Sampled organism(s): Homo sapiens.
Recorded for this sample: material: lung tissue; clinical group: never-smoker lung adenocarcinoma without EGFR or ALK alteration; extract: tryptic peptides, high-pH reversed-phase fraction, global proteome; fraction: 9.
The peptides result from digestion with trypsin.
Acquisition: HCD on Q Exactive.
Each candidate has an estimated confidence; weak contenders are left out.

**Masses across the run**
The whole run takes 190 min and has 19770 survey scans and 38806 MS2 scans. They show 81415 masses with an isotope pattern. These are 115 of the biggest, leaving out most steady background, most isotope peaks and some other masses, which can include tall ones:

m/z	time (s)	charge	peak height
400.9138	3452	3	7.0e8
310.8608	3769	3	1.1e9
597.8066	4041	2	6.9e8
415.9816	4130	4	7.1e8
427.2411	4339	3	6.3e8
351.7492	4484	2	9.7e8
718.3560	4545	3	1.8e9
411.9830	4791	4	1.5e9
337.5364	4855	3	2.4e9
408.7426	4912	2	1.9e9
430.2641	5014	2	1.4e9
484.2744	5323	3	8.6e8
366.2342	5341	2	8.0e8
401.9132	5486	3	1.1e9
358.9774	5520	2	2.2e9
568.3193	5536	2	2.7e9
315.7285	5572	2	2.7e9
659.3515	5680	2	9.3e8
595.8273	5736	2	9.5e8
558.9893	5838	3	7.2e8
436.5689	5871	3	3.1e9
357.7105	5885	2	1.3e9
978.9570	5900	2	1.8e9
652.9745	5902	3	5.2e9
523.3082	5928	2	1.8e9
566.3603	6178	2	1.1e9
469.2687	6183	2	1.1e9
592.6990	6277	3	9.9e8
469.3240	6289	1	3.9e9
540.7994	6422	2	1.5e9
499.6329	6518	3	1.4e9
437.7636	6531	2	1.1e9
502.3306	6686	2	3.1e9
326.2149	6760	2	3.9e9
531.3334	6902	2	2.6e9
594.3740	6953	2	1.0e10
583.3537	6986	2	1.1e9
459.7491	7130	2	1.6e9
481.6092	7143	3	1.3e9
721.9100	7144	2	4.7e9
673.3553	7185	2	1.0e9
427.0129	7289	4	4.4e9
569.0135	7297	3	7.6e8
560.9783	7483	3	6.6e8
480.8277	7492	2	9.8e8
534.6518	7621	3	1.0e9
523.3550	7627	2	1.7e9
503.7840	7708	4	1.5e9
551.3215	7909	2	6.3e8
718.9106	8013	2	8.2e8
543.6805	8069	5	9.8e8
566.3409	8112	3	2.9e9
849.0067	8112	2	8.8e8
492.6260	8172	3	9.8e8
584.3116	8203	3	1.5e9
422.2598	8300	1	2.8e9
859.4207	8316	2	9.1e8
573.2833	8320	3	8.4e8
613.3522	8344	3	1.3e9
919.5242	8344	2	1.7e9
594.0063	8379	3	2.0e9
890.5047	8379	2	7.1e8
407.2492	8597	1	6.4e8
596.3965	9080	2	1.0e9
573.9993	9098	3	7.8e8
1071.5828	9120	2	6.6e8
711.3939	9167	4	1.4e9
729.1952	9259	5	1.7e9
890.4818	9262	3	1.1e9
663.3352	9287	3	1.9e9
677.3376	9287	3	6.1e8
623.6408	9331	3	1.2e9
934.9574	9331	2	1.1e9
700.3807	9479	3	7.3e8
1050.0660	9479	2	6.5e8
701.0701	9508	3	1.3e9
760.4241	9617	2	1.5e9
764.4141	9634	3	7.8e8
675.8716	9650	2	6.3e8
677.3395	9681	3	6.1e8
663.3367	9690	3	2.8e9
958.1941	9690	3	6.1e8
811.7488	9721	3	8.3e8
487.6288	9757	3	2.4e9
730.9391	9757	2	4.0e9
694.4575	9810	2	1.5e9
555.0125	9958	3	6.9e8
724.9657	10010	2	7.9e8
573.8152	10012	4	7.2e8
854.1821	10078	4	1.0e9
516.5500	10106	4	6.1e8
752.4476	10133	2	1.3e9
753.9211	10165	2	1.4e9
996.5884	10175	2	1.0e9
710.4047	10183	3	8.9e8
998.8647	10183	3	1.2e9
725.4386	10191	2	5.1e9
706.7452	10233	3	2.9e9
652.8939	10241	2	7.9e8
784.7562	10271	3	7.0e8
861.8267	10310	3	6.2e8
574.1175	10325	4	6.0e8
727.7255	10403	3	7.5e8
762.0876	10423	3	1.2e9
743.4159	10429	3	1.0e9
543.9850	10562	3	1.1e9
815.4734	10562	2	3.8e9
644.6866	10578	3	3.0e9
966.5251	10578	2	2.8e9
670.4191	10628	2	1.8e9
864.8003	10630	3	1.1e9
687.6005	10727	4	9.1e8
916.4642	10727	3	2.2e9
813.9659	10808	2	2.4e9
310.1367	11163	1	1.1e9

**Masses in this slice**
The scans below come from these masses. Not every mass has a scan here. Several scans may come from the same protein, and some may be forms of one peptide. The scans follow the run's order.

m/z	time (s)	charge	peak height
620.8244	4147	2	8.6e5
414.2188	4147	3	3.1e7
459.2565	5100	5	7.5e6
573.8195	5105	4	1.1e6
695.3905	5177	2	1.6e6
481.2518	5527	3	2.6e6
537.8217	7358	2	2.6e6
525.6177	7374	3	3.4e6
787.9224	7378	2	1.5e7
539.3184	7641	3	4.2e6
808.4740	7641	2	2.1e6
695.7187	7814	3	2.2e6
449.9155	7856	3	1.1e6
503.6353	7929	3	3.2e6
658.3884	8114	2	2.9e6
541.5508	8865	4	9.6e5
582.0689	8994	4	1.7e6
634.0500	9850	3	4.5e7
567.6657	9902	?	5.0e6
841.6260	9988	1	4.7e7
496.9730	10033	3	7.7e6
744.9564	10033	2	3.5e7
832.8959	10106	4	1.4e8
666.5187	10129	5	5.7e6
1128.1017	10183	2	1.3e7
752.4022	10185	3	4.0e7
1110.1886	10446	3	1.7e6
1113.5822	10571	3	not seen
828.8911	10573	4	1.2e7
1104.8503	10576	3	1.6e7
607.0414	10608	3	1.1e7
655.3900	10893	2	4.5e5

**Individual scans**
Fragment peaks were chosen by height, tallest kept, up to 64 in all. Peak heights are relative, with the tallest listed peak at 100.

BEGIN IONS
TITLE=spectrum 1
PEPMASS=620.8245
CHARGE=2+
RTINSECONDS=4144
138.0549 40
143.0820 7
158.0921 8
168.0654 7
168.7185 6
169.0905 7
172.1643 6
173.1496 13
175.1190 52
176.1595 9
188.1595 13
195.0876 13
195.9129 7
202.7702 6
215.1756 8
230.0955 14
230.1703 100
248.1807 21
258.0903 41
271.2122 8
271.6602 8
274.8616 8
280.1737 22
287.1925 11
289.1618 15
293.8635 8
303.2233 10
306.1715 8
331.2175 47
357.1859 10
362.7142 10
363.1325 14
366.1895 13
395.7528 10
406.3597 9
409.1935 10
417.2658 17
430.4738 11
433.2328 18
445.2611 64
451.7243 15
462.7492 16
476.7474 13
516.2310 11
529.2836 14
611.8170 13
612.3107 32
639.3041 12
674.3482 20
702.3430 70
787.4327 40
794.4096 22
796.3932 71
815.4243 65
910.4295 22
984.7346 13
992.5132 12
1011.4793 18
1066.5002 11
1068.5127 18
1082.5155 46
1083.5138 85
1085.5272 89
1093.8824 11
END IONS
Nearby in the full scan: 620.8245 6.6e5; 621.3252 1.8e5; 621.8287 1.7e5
Best candidate: [+229.1629]-TNPC[+57.0215]LHGGR
Estimated probability: 95%
Source protein: Coagulation factor XII (F12, P00748)
Interpreted peaks:
ion	m/z
y1	175.1190
y3	289.1618
y7	796.3932
y8	910.4295
b1	331.2175
b2	445.2611
b4	702.3430
b5	815.4243
b6++	476.7474
y1-NH3	158.0921
y4-NH3	409.1935
a1	303.2233
a2	417.2658
a4	674.3482
a5	787.4327
precursor-H2O++	611.8170
precursor-NH3++	612.3107
whole tag	230.1703

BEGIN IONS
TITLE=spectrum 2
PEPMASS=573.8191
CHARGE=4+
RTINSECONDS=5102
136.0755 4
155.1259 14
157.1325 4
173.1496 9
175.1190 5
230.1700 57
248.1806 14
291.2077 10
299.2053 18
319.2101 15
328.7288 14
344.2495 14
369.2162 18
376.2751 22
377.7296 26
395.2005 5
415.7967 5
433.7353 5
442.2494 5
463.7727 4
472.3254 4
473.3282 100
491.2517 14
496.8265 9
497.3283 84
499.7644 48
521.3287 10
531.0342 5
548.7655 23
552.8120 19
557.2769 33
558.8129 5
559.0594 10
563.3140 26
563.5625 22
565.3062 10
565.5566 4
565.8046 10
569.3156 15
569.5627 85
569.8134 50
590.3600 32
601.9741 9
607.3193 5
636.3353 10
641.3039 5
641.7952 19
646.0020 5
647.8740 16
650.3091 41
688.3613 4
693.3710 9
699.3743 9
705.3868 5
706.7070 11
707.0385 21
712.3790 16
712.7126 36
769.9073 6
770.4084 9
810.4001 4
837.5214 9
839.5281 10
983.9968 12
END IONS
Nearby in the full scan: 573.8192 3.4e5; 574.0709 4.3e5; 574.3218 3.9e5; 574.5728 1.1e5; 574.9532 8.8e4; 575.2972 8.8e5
Best candidate: [+229.1629]-RPRDEDDADYK[+229.1629]PK[+229.1629]
Estimated probability: 99%
Source protein: DNA topoisomerase 1 (TOP1, P11387)
Interpreted peaks:
ion	m/z
y1	376.2751
y2	473.3282
y3++	415.7967
y4++	497.3283
y6++	590.3600
y7++	647.8740
y8++	705.3868
y9++	769.9073
y12+++	636.3353
b4++	377.7296
b5++	442.2494
b6++	499.7644
b7++	557.2769
b9++	650.3091
b11+++	607.3193
b4-NH3++	369.2162
b5-NH3++	433.7353
b6-NH3++	491.2517
b7-NH3++	548.7655
b9-H2O++	641.3039
b9-NH3++	641.7952
precursor-H2O++++	569.3156
precursor-NH3++++	569.5627
internal-YK[+229.1629]	521.3287
imm Y	136.0755
whole tag	230.1700
precursor-NH3++++ M+1	569.8134
y9++ M+1	770.4084

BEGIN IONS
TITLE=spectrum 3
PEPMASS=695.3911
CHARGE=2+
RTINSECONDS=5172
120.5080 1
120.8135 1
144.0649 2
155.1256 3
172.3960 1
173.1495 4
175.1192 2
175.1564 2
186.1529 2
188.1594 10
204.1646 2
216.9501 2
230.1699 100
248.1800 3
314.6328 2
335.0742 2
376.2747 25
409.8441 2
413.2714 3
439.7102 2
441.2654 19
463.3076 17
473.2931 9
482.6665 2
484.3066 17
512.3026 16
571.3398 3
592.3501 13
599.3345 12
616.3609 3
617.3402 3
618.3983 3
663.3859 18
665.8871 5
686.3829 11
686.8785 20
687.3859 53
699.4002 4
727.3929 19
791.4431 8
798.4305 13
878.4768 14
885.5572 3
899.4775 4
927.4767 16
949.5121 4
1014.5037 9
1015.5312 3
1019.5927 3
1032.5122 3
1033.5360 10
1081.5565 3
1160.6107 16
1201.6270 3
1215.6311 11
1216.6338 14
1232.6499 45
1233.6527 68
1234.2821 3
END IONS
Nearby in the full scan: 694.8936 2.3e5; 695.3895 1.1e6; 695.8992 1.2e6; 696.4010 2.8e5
Best candidate: [+229.1629]-PNASQAESK[+229.1629]
Estimated probability: 99%
Source protein: 14-3-3 protein zeta/delta (YWHAZ, P63104)
Interpreted peaks:
ion	m/z
y1	376.2747
y2	463.3076
y3	592.3501
y4	663.3859
y5	791.4431
y6	878.4768
y7	949.5121
b2	441.2654
b3	512.3026
b4	599.3345
b5	727.3929
b6	798.4305
b7	927.4767
b8	1014.5037
a2	413.2714
a3	484.3066
a4	571.3398
a5	699.4002
a7	899.4775
precursor-H2O++	686.3829
precursor-NH3++	686.8785
whole tag	230.1699

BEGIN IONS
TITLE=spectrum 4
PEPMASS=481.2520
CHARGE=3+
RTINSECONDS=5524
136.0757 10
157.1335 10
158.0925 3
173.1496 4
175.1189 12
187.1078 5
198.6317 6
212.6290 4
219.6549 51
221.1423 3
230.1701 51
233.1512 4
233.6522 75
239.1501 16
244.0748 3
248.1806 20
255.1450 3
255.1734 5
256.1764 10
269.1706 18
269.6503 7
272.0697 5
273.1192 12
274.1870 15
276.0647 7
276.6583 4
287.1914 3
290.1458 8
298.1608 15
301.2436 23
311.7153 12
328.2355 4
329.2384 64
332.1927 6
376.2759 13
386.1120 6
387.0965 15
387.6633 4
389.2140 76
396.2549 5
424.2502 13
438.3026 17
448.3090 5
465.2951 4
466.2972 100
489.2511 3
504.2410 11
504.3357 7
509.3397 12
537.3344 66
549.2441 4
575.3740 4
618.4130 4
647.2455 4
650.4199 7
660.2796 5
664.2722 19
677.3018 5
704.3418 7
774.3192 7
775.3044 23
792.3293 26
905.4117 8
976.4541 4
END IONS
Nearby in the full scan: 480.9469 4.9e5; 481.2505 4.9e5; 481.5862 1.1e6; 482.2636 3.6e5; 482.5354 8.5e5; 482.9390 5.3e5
Best candidate: [+229.1629]-VHAIQC[+57.0215]DVRD
Estimated probability: 99%
Source protein: 2,4-dienoyl-CoA reductase [(3E)-enoyl-CoA-producing], mitochondrial (DECR1, Q16698)
Interpreted peaks:
ion	m/z
y2	290.1458
y3	389.2140
y4	504.2410
y5	664.2722
y6	792.3293
y7	905.4117
y8	976.4541
b1	329.2384
b2	466.2972
b2++	233.6522
b3	537.3344
b3++	269.1706
b4	650.4199
y2-NH3	273.1192
y5-NH3	647.2455
y6-H2O	774.3192
y6-NH3	775.3044
y6-H2O++	387.6633
a1	301.2436
a2	438.3026
a3	509.3397
internal-VR	256.1764
internal-C[+57.0215]D	276.0647
whole tag	230.1701

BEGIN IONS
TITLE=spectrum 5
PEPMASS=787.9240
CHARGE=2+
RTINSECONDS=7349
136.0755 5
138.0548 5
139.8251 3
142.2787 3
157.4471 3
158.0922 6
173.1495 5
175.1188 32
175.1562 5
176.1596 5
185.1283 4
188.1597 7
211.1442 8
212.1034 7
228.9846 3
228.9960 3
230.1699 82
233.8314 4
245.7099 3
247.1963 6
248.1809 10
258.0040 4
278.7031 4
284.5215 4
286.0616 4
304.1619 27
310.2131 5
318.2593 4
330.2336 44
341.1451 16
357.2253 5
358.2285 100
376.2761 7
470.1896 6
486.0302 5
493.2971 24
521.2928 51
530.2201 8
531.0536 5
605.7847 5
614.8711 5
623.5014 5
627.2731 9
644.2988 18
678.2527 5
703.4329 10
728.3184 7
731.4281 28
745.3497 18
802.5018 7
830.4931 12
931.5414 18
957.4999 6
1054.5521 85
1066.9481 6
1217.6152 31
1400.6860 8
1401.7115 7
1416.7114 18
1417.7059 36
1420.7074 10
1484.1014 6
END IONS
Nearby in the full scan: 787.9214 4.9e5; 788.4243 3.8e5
Best candidate: [+229.1629]-QYPLVTPNEER
Estimated probability: 99%
Source protein: Coatomer subunit beta' (COPB2, P35606)
Interpreted peaks:
ion	m/z
y1	175.1188
y2	304.1619
y5	644.2988
y6	745.3497
y8	957.4999
y9	1054.5521
y10	1217.6152
b1	358.2285
b2	521.2928
b4	731.4281
b5	830.4931
b6	931.5414
y1-NH3	158.0922
y4-NH3	530.2201
y5-NH3	627.2731
y6-NH3	728.3184
a1	330.2336
a2	493.2971
a4	703.4329
a5	802.5018
internal-PL	211.1442
internal-PN	212.1034
internal-PLV	310.2131
internal-PNE	341.1451
internal-PNEE	470.1896
imm Y	136.0755
whole tag	230.1699

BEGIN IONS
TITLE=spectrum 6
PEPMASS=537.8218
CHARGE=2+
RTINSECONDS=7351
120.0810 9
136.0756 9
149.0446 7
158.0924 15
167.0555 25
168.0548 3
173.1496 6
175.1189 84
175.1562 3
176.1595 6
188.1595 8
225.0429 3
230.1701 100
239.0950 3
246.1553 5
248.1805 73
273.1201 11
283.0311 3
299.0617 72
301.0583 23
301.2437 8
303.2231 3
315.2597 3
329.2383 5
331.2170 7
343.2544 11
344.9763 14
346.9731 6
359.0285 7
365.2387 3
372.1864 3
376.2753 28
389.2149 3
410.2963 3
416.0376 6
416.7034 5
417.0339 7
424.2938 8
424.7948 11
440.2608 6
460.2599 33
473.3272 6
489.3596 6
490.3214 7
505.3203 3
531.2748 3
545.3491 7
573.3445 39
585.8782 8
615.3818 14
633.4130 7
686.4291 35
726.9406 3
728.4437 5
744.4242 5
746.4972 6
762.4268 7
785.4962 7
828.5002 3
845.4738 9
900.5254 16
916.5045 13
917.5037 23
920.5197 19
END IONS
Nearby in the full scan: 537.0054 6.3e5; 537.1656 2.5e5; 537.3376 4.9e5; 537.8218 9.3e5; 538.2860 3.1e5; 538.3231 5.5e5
Best candidate: [+229.1629]-TELLVDR
Estimated probability: 99%
Source protein: Ethanolamine kinase 1 (ETNK1, Q9HBU6) (or a close relative)
Interpreted peaks:
ion	m/z
y1	175.1189
y3	389.2149
y5	615.3818
y6	744.4242
b1	331.2170
b2	460.2599
b3	573.3445
b4	686.4291
b5	785.4962
b6	900.5254
y1-NH3	158.0924
y2-NH3	273.1201
y3-NH3	372.1864
a1	303.2231
a3	545.3491
whole tag	230.1701

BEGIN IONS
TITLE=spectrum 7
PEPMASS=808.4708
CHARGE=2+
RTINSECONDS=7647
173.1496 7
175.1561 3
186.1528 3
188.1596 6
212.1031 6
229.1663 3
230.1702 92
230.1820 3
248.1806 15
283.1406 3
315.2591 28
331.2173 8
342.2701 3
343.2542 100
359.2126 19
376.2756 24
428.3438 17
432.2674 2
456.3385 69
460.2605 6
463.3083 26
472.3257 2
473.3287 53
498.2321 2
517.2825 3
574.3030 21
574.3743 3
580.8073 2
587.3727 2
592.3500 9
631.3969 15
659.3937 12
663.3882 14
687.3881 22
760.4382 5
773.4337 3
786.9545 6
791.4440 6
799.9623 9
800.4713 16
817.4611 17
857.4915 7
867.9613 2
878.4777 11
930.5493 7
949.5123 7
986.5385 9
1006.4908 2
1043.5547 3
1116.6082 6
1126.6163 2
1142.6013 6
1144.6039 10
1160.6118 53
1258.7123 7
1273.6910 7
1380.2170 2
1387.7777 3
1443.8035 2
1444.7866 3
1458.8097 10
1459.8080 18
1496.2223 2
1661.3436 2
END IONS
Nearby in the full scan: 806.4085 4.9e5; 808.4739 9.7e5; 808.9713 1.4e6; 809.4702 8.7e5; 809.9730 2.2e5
Relative to scan 3, the neutral mass is about 226.16 Da heavier. The peaks in common include that scan's y1, y2, y3, y4, y5, y6 and y7.
Best candidate: [+229.1629]-LIPNASQAESK[+229.1629]
Estimated probability: 99%
Source protein: 14-3-3 protein zeta/delta (YWHAZ, P63104)
Interpreted peaks:
ion	m/z
y1	376.2756
y2	463.3083
y3	592.3500
y4	663.3882
y5	791.4440
y6	878.4777
y7	949.5123
y9	1160.6118
y9++	580.8073
y10	1273.6910
b1	343.2542
b2	456.3385
y5-H2O	773.4337
y9-H2O	1142.6013
a1	315.2591
a2	428.3438
precursor-NH3++	799.9623
internal-PN	212.1031
internal-PNA	283.1406
internal-PNASQ	498.2321
whole tag	230.1702
precursor-NH3++ M+1	800.4713

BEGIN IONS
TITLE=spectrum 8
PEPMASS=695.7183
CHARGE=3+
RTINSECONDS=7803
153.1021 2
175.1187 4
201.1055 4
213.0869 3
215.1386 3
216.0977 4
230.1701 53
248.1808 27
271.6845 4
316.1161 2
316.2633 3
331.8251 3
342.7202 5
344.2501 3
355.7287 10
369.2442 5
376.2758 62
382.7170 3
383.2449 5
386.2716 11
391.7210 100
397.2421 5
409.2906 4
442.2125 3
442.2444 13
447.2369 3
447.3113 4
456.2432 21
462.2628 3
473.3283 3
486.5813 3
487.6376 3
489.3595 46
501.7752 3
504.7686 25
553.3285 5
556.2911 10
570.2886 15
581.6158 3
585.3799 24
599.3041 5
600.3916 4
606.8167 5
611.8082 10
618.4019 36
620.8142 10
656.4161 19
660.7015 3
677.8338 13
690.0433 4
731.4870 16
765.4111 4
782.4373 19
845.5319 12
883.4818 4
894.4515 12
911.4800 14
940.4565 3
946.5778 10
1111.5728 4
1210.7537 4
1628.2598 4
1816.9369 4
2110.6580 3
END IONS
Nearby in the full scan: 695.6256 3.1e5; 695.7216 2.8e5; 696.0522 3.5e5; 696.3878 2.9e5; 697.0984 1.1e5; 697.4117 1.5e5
Best candidate: [+229.1629]-RPSPDEPMTNLELK[+229.1629]
Estimated probability: 99%
Source protein: Cysteine and histidine-rich domain-containing protein 1 (CHORDC1, Q9UHD1)
Interpreted peaks:
ion	m/z
y1	376.2758
y2	489.3595
y3	618.4019
y4	731.4870
y5	845.5319
y6	946.5778
b1	386.2716
b5	782.4373
b5++	391.7210
b6	911.4800
b6++	456.2432
b7++	504.7686
b8++	570.2886
b9++	620.8142
b10++	677.8338
y3-H2O	600.3916
b3-NH3	553.3285
b5-NH3	765.4111
b5-H2O++	382.7170
b6-NH3	894.4515
b6-H2O++	447.2369
b9-H2O++	611.8082
a6	883.4818
precursor-NH3+++	690.0433
internal-PD	213.0869
internal-TN	216.0977
whole tag	230.1701

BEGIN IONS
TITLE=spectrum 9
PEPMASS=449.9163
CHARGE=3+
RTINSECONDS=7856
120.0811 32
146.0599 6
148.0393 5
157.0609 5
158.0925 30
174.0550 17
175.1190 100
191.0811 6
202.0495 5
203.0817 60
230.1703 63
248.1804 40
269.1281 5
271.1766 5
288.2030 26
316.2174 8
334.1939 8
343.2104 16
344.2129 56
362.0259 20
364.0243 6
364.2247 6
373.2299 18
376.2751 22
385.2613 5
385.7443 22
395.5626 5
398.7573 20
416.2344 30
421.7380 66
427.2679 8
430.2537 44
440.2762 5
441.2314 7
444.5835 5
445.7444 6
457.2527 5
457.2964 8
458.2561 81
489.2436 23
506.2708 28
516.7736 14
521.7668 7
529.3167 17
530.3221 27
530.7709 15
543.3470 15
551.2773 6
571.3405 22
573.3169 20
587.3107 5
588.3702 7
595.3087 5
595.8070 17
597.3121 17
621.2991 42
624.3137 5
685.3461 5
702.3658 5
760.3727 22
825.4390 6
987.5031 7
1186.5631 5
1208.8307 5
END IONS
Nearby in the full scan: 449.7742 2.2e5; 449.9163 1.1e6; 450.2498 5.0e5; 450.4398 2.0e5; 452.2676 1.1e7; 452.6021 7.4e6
Best candidate: [+229.1629]-NNLRDW[+31.9898]LR
Estimated probability: 90%
Source protein: Large ribosomal subunit protein eL22 (RPL22, P35268) (or a close relative)
Interpreted peaks:
ion	m/z
y1	175.1190
y2	288.2030
y3	506.2708
y4	621.2991
y6++	445.7444
b1	344.2129
b2	458.2561
b3	571.3405
b4++	364.2247
b5++	421.7380
b6++	530.7709
b7++	587.3107
y1-NH3	158.0925
y2-NH3	271.1766
y3-NH3	489.2436
y5-NH3	760.3727
y7-NH3	987.5031
b2-NH3	441.2314
b5-NH3	825.4390
b6-H2O++	521.7668
a1	316.2174
a3	543.3470
whole tag	230.1703

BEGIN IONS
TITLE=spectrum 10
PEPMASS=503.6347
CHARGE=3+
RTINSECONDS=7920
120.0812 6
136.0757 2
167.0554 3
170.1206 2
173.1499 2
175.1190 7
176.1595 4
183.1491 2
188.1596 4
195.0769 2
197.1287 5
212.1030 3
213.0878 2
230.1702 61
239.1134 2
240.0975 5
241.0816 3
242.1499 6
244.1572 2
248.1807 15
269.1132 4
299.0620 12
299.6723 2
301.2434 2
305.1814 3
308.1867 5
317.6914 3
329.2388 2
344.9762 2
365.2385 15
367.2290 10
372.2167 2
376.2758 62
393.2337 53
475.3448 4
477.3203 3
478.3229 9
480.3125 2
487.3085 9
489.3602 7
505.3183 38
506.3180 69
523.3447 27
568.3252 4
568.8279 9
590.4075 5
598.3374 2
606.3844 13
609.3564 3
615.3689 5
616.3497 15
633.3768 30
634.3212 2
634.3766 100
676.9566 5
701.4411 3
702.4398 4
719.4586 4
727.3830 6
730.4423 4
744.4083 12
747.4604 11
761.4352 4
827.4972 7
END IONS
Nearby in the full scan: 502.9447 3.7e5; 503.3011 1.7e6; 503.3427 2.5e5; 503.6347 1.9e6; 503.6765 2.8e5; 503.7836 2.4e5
Best candidate: [+229.1629]-YLQLQQEK[+229.1629] as its M+1 isotope
Estimated probability: 90%
Close rivals: [+229.1629]-VTGFQVANSK[+229.1629], 5%
Another sequence also explains some of the peaks.
Source protein: Golgi integral membrane protein 4 (GOLIM4, O00461)
Interpreted peaks under the best match:
ion	m/z
y1	376.2758
y2	505.3183
y3	633.3768
y4	761.4352
b1	393.2337
b2	506.3180
b3	634.3766
b4	747.4604
y2-H2O	487.3085
y2-H2O++	244.1572
y3-H2O	615.3689
y3-NH3	616.3497
y3-H2O++	308.1867
y4-NH3	744.4083
y4-H2O++	372.2167
a1	365.2385
a2	478.3229
a3	606.3844
internal-LQ	242.1499
imm Y	136.0757
whole tag	230.1702

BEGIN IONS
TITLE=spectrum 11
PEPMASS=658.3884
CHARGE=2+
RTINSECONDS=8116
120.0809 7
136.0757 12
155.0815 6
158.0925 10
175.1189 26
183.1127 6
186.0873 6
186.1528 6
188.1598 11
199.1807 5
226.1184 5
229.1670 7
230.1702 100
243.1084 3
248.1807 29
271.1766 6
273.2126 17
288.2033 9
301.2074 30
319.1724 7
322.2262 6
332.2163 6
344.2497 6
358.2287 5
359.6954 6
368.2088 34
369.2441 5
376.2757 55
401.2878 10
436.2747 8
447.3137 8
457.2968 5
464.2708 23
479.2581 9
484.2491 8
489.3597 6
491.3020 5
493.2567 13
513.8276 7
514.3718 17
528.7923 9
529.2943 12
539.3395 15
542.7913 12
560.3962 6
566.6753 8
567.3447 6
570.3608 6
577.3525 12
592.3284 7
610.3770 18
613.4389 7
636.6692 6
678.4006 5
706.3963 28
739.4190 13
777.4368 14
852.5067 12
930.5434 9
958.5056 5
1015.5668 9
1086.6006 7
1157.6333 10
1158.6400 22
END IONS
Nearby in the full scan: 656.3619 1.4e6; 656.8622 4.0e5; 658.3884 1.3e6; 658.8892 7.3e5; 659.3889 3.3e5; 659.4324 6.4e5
Best candidate: [+229.1629]-AYLEAYK[+229.1629]
Estimated probability: 99%
Source protein: Ethanolamine kinase 1 (ETNK1, Q9HBU6)
Interpreted peaks:
ion	m/z
y1	376.2757
y2	539.3395
y3	610.3770
y4	739.4190
y5	852.5067
y6	1015.5668
b1	301.2074
b2	464.2708
b3	577.3525
b4	706.3963
b5	777.4368
a1	273.2126
a2	436.2747
a4	678.4006
imm Y	136.0757
whole tag	230.1702

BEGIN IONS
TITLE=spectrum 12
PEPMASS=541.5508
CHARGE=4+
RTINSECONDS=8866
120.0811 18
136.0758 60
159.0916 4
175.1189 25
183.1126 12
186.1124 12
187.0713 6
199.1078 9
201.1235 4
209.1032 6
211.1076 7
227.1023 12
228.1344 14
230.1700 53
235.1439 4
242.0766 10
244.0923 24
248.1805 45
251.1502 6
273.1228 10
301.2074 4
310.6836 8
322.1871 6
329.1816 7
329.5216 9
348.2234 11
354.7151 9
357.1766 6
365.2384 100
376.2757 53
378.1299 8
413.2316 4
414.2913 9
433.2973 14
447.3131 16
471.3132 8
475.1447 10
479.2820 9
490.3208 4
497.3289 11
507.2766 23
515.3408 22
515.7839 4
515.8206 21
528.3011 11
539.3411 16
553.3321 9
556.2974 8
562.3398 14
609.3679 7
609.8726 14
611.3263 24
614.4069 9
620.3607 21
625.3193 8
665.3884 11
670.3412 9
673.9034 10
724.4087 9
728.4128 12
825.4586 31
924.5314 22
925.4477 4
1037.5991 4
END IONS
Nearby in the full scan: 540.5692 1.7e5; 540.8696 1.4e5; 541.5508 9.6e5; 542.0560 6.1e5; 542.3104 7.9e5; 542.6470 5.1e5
Best candidate: [+229.1629]-LNYYVGGEIVTIAHLDR as its M+1 isotope
Estimated probability: 90%
Source protein: Coatomer subunit beta' (COPB2, P35606)
Interpreted peaks:
ion	m/z
y1	175.1189
y5	611.3263
y6	724.4087
y7	825.4586
y7++	413.2316
y8	924.5314
b3	620.3607
y2-NH3	273.1228
internal-GGE	244.0923
internal-IAH	322.1871
internal-GGEI	357.1766
imm Y	136.0758
whole tag	230.1700

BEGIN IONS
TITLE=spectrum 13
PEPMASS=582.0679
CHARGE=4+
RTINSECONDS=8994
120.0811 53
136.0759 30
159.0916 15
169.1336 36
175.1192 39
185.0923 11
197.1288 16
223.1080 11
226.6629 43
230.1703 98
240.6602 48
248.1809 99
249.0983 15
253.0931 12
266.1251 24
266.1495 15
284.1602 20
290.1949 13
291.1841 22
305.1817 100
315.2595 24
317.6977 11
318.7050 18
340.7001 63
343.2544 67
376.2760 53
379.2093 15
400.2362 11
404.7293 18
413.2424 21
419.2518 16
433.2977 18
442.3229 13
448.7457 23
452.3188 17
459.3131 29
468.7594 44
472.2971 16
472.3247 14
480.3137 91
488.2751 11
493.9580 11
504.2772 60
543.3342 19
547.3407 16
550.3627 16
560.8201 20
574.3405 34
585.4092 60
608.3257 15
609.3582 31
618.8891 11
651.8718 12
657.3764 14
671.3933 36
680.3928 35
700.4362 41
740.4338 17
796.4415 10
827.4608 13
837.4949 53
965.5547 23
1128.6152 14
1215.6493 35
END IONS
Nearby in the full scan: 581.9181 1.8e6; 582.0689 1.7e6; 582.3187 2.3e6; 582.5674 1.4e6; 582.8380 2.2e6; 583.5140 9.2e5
Best candidate: [+229.1629]-LHEAFSPVSYQHDLALLR
Estimated probability: 99%
Source protein: Coagulation factor XII (F12, P00748)
Interpreted peaks:
ion	m/z
y1	175.1192
y4	472.3247
y5	585.4092
y6	700.4362
y7	837.4949
y7++	419.2518
y8	965.5547
y9	1128.6152
y10	1215.6493
y10++	608.3257
b1	343.2544
b2	480.3137
b2++	240.6602
b3	609.3582
b3++	305.1817
b4	680.3928
b4++	340.7001
b5	827.4608
b6-H2O++	448.7457
a1	315.2595
a2	452.3188
internal-PV-CO	169.1336
internal-SP	185.0923
internal-PV	197.1288
internal-HD	253.0931
internal-QH	266.1251
internal-SPV-H2O	266.1495
internal-SPV	284.1602
internal-DLAL	413.2424
imm F	120.0811
imm Y	136.0759
whole tag	230.1703

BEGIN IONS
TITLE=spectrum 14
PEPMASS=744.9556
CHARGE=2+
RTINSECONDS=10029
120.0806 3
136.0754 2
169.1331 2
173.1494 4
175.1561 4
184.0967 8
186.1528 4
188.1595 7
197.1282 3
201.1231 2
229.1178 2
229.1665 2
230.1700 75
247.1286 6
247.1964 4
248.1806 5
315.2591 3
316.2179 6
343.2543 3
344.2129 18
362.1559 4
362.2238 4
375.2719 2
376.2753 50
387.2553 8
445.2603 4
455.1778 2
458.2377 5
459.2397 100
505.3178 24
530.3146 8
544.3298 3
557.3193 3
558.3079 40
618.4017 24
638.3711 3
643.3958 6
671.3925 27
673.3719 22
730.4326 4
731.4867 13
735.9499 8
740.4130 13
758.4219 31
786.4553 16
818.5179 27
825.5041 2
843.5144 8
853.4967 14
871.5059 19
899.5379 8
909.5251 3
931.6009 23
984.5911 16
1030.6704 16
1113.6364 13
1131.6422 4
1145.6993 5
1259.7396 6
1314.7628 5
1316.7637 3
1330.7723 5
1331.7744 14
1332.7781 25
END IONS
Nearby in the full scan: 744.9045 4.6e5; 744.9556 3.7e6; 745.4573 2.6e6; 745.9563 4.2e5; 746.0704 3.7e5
Best candidate: [+229.1629]-NDVLSLLEK[+229.1629]
Estimated probability: 99%
Source protein: 14-3-3 protein zeta/delta (YWHAZ, P63104)
Interpreted peaks:
ion	m/z
y1	376.2753
y2	505.3178
y3	618.4017
y4	731.4867
y5	818.5179
y6	931.6009
y7	1030.6704
y8	1145.6993
b1	344.2129
b2	459.2397
b3	558.3079
b4	671.3925
b5	758.4219
b6	871.5059
b7	984.5911
b8	1113.6364
b5-H2O	740.4130
b6-H2O	853.4967
a1	316.2179
a3	530.3146
a4	643.3958
a5	730.4326
a6	843.5144
precursor-H2O++	735.9499
internal-LS	201.1231
whole tag	230.1700

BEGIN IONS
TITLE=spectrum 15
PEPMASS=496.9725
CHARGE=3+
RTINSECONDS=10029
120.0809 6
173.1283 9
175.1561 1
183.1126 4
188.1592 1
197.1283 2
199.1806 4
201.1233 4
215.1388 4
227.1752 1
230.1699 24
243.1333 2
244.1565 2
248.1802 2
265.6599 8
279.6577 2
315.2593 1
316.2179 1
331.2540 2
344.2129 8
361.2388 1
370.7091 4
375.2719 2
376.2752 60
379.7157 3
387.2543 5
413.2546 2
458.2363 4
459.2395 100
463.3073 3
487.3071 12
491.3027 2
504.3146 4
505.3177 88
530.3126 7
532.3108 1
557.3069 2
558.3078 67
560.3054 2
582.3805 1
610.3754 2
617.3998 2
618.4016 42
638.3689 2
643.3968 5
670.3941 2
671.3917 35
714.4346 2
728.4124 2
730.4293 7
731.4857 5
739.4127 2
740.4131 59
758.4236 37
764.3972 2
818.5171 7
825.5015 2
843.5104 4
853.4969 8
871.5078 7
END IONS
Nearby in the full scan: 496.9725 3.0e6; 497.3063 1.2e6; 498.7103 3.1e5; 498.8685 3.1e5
The same neutral mass as scan 14, at another charge and at about the same time. Shared peaks include that scan's b4, b5, b6, y1, y2, y3, y4 and y5.
Best candidate: [+229.1629]-NDVLSLLEK[+229.1629]
Estimated probability: 99%
Source protein: 14-3-3 protein zeta/delta (YWHAZ, P63104)
Interpreted peaks:
ion	m/z
y1	376.2752
y2	505.3177
y3	618.4016
y4	731.4857
y5	818.5171
b1	344.2129
b2	459.2395
b3	558.3078
b4	671.3917
b5	758.4236
b6	871.5078
y2-H2O	487.3071
y2-H2O++	244.1565
b5-H2O	740.4131
b6-H2O	853.4969
a1	316.2179
a3	530.3126
a4	643.3968
a5	730.4293
a6	843.5104
internal-LS-CO	173.1283
internal-LS-H2O	183.1126
internal-LL-CO	199.1806
internal-LS	201.1233
internal-LE-CO	215.1388
internal-LL	227.1752
internal-LE	243.1333
whole tag	230.1699

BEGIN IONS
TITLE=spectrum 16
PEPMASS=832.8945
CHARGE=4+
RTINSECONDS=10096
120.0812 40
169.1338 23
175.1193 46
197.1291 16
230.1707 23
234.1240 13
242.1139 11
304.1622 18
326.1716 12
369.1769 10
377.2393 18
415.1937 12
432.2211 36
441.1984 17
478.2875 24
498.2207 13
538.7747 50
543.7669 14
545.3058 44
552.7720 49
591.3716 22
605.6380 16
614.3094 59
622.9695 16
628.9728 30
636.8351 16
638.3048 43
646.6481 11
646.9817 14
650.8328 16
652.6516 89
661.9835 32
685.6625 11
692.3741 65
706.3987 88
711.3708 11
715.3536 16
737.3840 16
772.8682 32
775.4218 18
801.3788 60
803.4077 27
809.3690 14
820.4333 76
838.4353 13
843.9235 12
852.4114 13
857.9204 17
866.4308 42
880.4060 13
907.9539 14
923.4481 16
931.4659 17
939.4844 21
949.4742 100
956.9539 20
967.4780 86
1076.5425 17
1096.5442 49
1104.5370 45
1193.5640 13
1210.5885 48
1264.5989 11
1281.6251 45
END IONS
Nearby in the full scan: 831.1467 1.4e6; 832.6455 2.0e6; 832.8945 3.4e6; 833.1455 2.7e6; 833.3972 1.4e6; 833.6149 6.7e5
Best candidate: [+229.1629]-FTLDC[+57.0215]THPVEDGIM[+15.9949]DAANFEQFLQER
Estimated probability: 99%
Source protein: Large ribosomal subunit protein eL22 (RPL22, P35268)
Interpreted peaks:
ion	m/z
y1	175.1193
y2	304.1622
y3	432.2211
y4	545.3058
y5	692.3741
y6	820.4333
y7	949.4742
y8	1096.5442
y9	1210.5885
y10	1281.6251
b1	377.2393
b2	478.2875
b3	591.3716
b4	706.3987
b5	866.4308
b6	967.4780
b7	1104.5370
b7++	552.7720
b9++	650.8328
b10++	715.3536
b11++	772.8682
b12++	801.3788
b13++	857.9204
y3-NH3	415.1937
y6-NH3	803.4077
y7-H2O	931.4659
y9-NH3	1193.5640
y10-NH3	1264.5989
b7-H2O++	543.7669
a5	838.4353
a6	939.4844
a7	1076.5425
internal-PV-CO	169.1338
internal-PV	197.1291
internal-PVE	326.1716
internal-PVED	441.1984
internal-PVEDG	498.2207
imm F	120.0812
whole tag	230.1707

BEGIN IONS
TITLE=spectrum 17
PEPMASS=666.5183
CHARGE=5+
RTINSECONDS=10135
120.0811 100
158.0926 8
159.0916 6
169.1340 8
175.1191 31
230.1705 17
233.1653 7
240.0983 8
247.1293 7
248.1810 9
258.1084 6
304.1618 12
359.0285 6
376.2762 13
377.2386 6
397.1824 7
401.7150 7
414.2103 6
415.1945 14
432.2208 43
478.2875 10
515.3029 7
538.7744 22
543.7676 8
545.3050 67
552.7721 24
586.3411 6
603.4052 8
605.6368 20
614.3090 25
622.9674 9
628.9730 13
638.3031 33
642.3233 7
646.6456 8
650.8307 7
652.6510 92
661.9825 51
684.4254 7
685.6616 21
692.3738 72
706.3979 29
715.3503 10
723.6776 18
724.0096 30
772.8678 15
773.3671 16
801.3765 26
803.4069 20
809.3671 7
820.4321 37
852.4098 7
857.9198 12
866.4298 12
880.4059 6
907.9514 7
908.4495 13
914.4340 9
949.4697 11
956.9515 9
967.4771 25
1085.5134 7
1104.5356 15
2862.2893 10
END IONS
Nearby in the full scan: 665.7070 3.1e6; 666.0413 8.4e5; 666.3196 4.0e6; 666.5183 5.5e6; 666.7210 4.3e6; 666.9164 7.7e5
Same neutral mass as scan 16, at another charge. Recurring here: scan 16's b13++, y1, y2, y3, y4, y5, y6 and y7.
Best candidate: [+229.1629]-FTLDC[+57.0215]THPVEDGIM[+15.9949]DAANFEQFLQER
Estimated probability: 90%
Source protein: Large ribosomal subunit protein eL22 (RPL22, P35268)
Interpreted peaks:
ion	m/z
y1	175.1191
y2	304.1618
y3	432.2208
y4	545.3050
y5	692.3738
y6	820.4321
y7	949.4697
b1	377.2386
b2	478.2875
b4	706.3979
b5	866.4298
b6	967.4771
b7	1104.5356
b7++	552.7721
b9++	650.8307
b10++	715.3503
b11++	772.8678
b12++	801.3765
b13++	857.9198
y1-NH3	158.0926
y3-H2O	414.2103
y3-NH3	415.1945
y6-NH3	803.4069
y6-H2O++	401.7150
b7-H2O++	543.7676
internal-EQ-H2O	240.0983
internal-EQ	258.1084
imm F	120.0811
whole tag	230.1705
b11++ M+1	773.3671

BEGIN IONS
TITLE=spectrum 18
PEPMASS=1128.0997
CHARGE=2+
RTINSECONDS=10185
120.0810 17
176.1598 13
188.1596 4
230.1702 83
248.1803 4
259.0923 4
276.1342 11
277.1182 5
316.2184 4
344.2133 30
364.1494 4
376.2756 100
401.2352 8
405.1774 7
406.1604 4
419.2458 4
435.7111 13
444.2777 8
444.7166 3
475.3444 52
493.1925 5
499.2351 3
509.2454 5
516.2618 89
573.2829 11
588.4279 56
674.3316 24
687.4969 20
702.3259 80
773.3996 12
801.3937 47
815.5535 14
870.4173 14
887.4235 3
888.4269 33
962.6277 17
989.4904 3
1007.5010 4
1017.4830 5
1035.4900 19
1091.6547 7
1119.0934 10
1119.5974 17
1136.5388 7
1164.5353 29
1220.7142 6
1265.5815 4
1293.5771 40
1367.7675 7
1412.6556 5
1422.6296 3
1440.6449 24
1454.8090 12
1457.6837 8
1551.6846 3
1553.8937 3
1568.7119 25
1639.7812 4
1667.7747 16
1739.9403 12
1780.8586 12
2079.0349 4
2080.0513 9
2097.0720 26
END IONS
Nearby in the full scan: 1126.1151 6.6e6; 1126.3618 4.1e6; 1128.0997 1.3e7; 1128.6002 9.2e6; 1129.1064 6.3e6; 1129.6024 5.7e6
Best candidate: [+229.1629]-NGDGEVSFEEFQVLVK[+229.1629]
Estimated probability: 99%
Source protein: Protein S100-G (S100G, P29377)
Interpreted peaks:
ion	m/z
y1	376.2756
y2	475.3444
y3	588.4279
y4	687.4969
y5	815.5535
y6	962.6277
y8	1220.7142
y9	1367.7675
y10	1454.8090
y13	1739.9403
b1	344.2133
b2	401.2352
b3	516.2618
b4	573.2829
b5	702.3259
b6	801.3937
b7	888.4269
b8	1035.4900
b9	1164.5353
b10	1293.5771
b11	1440.6449
b12	1568.7119
b13	1667.7747
b14	1780.8586
b3-NH3	499.2351
b7-H2O	870.4173
b8-H2O	1017.4830
b11-H2O	1422.6296
b12-NH3	1551.6846
a1	316.2184
a5	674.3316
a6	773.3996
a8	1007.5010
a9	1136.5388
a10	1265.5815
a11	1412.6556
a13	1639.7812
precursor-H2O++	1119.0934
precursor-NH3++	1119.5974
internal-EE	259.0923
internal-FQ	276.1342
internal-FE	277.1182
internal-SFE	364.1494
internal-EFQ	405.1774
internal-FEE	406.1604
internal-SFEE	493.1925
imm F	120.0810
whole tag	230.1702

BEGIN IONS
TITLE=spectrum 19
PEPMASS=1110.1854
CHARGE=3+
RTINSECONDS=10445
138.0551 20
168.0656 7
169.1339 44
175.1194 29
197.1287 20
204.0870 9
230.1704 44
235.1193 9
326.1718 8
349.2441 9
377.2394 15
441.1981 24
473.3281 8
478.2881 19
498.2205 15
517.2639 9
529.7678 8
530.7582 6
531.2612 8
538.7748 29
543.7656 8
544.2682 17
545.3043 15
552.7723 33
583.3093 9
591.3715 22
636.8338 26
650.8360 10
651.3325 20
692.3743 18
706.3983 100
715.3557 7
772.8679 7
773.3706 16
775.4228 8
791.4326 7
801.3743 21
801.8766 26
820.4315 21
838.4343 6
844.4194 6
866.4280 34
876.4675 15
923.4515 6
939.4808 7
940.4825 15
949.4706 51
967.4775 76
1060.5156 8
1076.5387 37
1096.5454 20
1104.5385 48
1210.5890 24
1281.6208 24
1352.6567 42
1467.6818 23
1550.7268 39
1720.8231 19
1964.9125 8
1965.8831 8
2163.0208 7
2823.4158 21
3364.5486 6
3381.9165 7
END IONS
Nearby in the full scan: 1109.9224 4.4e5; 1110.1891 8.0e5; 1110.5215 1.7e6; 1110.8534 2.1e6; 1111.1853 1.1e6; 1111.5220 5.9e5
Same neutral mass as scan 16, at another charge, but 6 min later. Shared peaks include scan 16's y1, y4, y5, y6, y7, y8, y9 and y10.
Best candidate: [+229.1629]-FTLDC[+57.0215]THPVEDGIM[+15.9949]DAANFEQFLQER
Estimated probability: 99%
Source protein: Large ribosomal subunit protein eL22 (RPL22, P35268)
Interpreted peaks:
ion	m/z
y1	175.1194
y4	545.3043
y5	692.3743
y6	820.4315
y7	949.4706
y8	1096.5454
y9	1210.5890
y10	1281.6208
y11	1352.6567
y12	1467.6818
b1	377.2394
b2	478.2881
b3	591.3715
b4	706.3983
b5	866.4280
b6	967.4775
b7	1104.5385
b7++	552.7723
b9++	650.8360
b10++	715.3557
b11++	772.8679
b12++	801.3743
y13-CH4SO	1550.7268
y15-CH4SO	1720.8231
y17-CH4SO	1964.9125
b7-H2O++	543.7656
a1	349.2441
a5	838.4343
a6	939.4808
a7	1076.5387
internal-PV-CO	169.1339
internal-PV	197.1287
internal-HP	235.1193
internal-PVE	326.1718
internal-PVED	441.1981
internal-PVEDG	498.2205
whole tag	230.1704
b12++ M+1	801.8766

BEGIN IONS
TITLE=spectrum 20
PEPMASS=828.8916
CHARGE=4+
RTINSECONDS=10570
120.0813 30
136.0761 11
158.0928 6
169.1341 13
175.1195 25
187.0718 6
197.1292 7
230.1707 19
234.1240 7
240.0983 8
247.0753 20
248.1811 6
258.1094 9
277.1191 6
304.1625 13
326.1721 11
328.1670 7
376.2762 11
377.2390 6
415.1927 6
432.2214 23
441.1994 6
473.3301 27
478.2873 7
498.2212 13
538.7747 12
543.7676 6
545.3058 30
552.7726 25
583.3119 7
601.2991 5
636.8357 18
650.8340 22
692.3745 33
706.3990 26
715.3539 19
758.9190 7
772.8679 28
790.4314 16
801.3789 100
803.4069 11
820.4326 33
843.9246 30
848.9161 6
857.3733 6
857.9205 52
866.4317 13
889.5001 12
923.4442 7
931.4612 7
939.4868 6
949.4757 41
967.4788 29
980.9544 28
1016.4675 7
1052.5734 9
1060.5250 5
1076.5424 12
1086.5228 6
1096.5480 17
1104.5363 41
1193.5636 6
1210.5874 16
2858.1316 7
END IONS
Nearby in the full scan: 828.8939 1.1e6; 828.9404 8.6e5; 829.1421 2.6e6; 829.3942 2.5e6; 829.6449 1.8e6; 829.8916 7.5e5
Relative to scan 19, the neutral mass is about 16.00 Da lighter. Shared peaks include that scan's b12++, y1, y4, y5, y6, y7, y8 and y9.
Best candidate: [+229.1629]-FTLDC[+57.0215]THPVEDGIMDAANFEQFLQER
Estimated probability: 99%
Source protein: Large ribosomal subunit protein eL22 (RPL22, P35268)
Interpreted peaks:
ion	m/z
y1	175.1195
y2	304.1625
y3	432.2214
y4	545.3058
y5	692.3745
y6	820.4326
y7	949.4757
y8	1096.5480
y9	1210.5874
b1	377.2390
b2	478.2873
b4	706.3990
b5	866.4317
b6	967.4788
b7	1104.5363
b7++	552.7726
b8++	601.2991
b9++	650.8340
b10++	715.3539
b11++	772.8679
b12++	801.3789
b13++	857.9205
b14++	923.4442
b15++	980.9544
b16++	1016.4675
y1-NH3	158.0928
y3-NH3	415.1927
y6-NH3	803.4069
y7-H2O	931.4612
y9-NH3	1193.5636
b7-H2O	1086.5228
b7-H2O++	543.7676
b13-H2O++	848.9161
a6	939.4868
a7	1076.5424
internal-PV-CO	169.1341
internal-DA	187.0718
internal-PV	197.1292
internal-EQ-H2O	240.0983
internal-MD	247.0753
internal-EQ	258.1094
internal-FE	277.1191
internal-PVE	326.1721
internal-PVED	441.1994
internal-PVEDG	498.2212
imm F	120.0813
whole tag	230.1707

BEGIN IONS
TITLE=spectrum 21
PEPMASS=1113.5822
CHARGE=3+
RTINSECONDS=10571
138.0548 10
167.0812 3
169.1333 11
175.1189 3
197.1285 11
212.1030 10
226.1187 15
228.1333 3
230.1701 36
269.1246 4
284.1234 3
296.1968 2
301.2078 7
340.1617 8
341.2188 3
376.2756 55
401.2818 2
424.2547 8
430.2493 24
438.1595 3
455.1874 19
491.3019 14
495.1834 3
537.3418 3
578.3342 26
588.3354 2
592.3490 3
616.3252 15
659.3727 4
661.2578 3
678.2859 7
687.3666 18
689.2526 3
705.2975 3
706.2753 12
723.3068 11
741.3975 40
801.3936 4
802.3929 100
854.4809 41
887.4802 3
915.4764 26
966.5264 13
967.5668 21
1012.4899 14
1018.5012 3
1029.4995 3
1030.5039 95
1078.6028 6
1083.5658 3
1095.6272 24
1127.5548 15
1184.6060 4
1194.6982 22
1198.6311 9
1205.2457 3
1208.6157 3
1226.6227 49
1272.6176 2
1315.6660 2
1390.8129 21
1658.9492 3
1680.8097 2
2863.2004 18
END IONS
Best candidate: [+229.1629]-AEWADIDPVPQNDGPNPVVQIIYSDK[+229.1629]
Estimated probability: 99%
Source protein: Protein farnesyltransferase/geranylgeranyltransferase type-1 subunit alpha (FNTA, P49354)
Interpreted peaks:
ion	m/z
y1	376.2756
y2	491.3019
y3	578.3342
y4	741.3975
y5	854.4809
y6	967.5668
y7	1095.6272
y8	1194.6982
y10	1390.8129
y14++	887.4802
b1	301.2078
b2	430.2493
b3	616.3252
b4	687.3666
b5	802.3929
b6	915.4764
b7	1030.5039
b8	1127.5548
b9	1226.6227
b13	1680.8097
y7-NH3	1078.6028
b7-H2O	1012.4899
b9-H2O	1208.6157
a3	588.3354
a4	659.3727
a9	1198.6311
internal-PV-CO	169.1333
internal-PV	197.1285
internal-PN	212.1030
internal-PQ	226.1187
internal-VQ	228.1333
internal-GPN	269.1246
internal-PVV	296.1968
internal-PQN	340.1617
internal-VQI	341.2188
internal-PVVQ	424.2547
internal-PQND	455.1874
internal-PVVQI	537.3418
whole tag	230.1701

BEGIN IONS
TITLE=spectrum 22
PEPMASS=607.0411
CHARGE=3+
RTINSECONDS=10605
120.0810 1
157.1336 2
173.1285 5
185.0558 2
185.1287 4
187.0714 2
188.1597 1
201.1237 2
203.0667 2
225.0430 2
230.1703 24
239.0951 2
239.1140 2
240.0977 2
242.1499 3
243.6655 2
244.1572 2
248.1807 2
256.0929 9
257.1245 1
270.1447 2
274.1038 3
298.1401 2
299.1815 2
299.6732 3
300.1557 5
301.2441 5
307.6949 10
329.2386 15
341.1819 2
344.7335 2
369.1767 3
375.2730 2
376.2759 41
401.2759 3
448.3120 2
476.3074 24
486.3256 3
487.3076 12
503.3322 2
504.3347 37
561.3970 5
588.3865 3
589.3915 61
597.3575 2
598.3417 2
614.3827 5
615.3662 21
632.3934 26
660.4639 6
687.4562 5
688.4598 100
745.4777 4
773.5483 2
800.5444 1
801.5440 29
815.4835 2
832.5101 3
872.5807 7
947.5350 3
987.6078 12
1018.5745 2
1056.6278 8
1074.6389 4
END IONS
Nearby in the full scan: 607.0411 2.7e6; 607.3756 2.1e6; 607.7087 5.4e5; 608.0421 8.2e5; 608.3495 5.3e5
Best candidate: [+229.1629]-VFLVIADSLQQK[+229.1629]
Estimated probability: 99%
Source protein: Protein furry homolog-like (FRYL, O94915)
Interpreted peaks:
ion	m/z
y1	376.2759
y2	504.3347
y3	632.3934
y4	745.4777
y5	832.5101
y6	947.5350
y7	1018.5745
b1	329.2386
b2	476.3074
b3	589.3915
b4	688.4598
b5	801.5440
b6	872.5807
b7	987.6078
b8	1074.6389
y2-H2O	486.3256
y2-NH3	487.3076
y2-NH3++	244.1572
y3-H2O	614.3827
y3-NH3	615.3662
y5-NH3	815.4835
b8-H2O	1056.6278
a1	301.2441
a2	448.3120
a3	561.3970
a4	660.4639
a5	773.5483
internal-IA-CO	157.1336
internal-SL-CO	173.1285
internal-DS-H2O	185.0558
internal-IA	185.1287
internal-AD	187.0714
internal-SL	201.1237
internal-DS	203.0667
internal-LQ	242.1499
internal-ADS-H2O	256.0929
internal-QQ	257.1245
internal-ADS	274.1038
internal-IAD	300.1557
imm F	120.0810
whole tag	230.1703

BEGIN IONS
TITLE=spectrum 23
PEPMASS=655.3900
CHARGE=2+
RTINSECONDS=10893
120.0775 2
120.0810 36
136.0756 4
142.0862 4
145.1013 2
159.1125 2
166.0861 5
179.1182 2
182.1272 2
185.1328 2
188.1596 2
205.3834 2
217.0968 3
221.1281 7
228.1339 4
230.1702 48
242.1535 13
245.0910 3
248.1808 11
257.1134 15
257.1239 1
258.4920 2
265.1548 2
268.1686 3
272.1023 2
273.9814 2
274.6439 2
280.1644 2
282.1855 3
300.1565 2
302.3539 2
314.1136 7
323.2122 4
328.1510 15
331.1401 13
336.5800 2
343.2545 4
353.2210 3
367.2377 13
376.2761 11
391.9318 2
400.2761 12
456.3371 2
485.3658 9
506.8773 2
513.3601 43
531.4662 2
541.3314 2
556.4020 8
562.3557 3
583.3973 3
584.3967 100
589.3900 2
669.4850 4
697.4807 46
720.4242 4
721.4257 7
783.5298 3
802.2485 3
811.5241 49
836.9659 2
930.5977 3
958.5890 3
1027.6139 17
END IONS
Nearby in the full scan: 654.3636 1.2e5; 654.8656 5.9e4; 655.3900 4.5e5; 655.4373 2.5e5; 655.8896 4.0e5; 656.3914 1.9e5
Best candidate: [+229.1629]-LGLALNFSVF
Estimated probability: 99%
Source protein: 14-3-3 protein zeta/delta (YWHAZ, P63104) (or a close relative)
Interpreted peaks:
ion	m/z
y1	166.0861
y2	265.1548
b1	343.2545
b2	400.2761
b3	513.3601
b4	584.3967
b5	697.4807
b6	811.5241
b7	958.5890
b8-H2O	1027.6139
a3	485.3658
a4	556.4020
a5	669.4850
a6	783.5298
a7	930.5977
internal-LN	228.1339
imm F	120.0810
whole tag	230.1702

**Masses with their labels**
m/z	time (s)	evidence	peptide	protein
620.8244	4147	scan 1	[+229.1629]-TNPC[+57.0215]LHGGR	F12
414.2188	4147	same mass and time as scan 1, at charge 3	[+229.1629]-TNPC[+57.0215]LHGGR	F12
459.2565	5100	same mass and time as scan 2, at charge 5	[+229.1629]-RPRDEDDADYK[+229.1629]PK[+229.1629]	TOP1
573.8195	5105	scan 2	[+229.1629]-RPRDEDDADYK[+229.1629]PK[+229.1629]	TOP1
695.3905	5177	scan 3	[+229.1629]-PNASQAESK[+229.1629]	YWHAZ
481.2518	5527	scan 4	[+229.1629]-VHAIQC[+57.0215]DVRD	DECR1
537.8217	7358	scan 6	[+229.1629]-TELLVDR	ETNK1 (or a close relative)
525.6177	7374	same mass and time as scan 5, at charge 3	[+229.1629]-QYPLVTPNEER	COPB2
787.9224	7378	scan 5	[+229.1629]-QYPLVTPNEER	COPB2
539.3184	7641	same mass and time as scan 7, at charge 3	[+229.1629]-LIPNASQAESK[+229.1629]	YWHAZ
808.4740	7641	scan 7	[+229.1629]-LIPNASQAESK[+229.1629]	YWHAZ
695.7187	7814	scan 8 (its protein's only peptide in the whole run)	[+229.1629]-RPSPDEPMTNLELK[+229.1629]	CHORDC1 (rests on one peptide)
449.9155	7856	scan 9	[+229.1629]-NNLRDW[+31.9898]LR	RPL22 (or a close relative)
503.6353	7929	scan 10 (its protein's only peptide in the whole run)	[+229.1629]-YLQLQQEK[+229.1629] as its M+1 isotope	GOLIM4 (rests on one peptide)
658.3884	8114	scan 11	[+229.1629]-AYLEAYK[+229.1629]	ETNK1
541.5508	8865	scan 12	[+229.1629]-LNYYVGGEIVTIAHLDR as its M+1 isotope	COPB2
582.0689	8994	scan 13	[+229.1629]-LHEAFSPVSYQHDLALLR	F12
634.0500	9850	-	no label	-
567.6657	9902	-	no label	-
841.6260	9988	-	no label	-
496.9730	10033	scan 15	[+229.1629]-NDVLSLLEK[+229.1629]	YWHAZ
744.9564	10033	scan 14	[+229.1629]-NDVLSLLEK[+229.1629]	YWHAZ
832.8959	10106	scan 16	[+229.1629]-FTLDC[+57.0215]THPVEDGIM[+15.9949]DAANFEQFLQER	RPL22
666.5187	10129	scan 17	[+229.1629]-FTLDC[+57.0215]THPVEDGIM[+15.9949]DAANFEQFLQER	RPL22
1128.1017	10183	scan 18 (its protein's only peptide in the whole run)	[+229.1629]-NGDGEVSFEEFQVLVK[+229.1629]	S100G (rests on one peptide)
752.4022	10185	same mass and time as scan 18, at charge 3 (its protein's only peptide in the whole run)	[+229.1629]-NGDGEVSFEEFQVLVK[+229.1629]	S100G (rests on one peptide)
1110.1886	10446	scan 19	[+229.1629]-FTLDC[+57.0215]THPVEDGIM[+15.9949]DAANFEQFLQER	RPL22
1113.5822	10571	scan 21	[+229.1629]-AEWADIDPVPQNDGPNPVVQIIYSDK[+229.1629]	FNTA
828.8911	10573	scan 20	[+229.1629]-FTLDC[+57.0215]THPVEDGIMDAANFEQFLQER	RPL22
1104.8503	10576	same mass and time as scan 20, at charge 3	[+229.1629]-FTLDC[+57.0215]THPVEDGIMDAANFEQFLQER	RPL22
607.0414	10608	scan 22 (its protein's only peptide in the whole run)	[+229.1629]-VFLVIADSLQQK[+229.1629]	FRYL (rests on one peptide)
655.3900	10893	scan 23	[+229.1629]-LGLALNFSVF	YWHAZ (or a close relative)

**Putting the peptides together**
- Scans 1 and 13: 2 peptides of Coagulation factor XII (F12, P00748). These scans cover residues 180-188 and 449-466 of its 615 residues.
- Scans 3, 7, 14, 15 and 23: 4 peptides of 14-3-3 protein zeta/delta (YWHAZ, P63104). These scans cover residues 95-103, 105-115 and 168-177 of its 245 residues. 1 of the peptides could also come from a close relative.
- Scans 5 and 12: 2 peptides of Coatomer subunit beta' (COPB2, P35606). These scans cover residues 543-559 and 823-833 of its 906 residues.
- Scans 6 and 11: 2 peptides of Ethanolamine kinase 1 (ETNK1, Q9HBU6). These scans cover residues 173-179 and 372-378 of its 452 residues. 1 of the peptides could also come from a close relative.
- Scans 9, 16, 17, 19 and 20: 2 peptides of Large ribosomal subunit protein eL22 (RPL22, P35268). These scans cover residues 21-46 and 94-101 of its 128 residues. 1 of the peptides could also come from a close relative.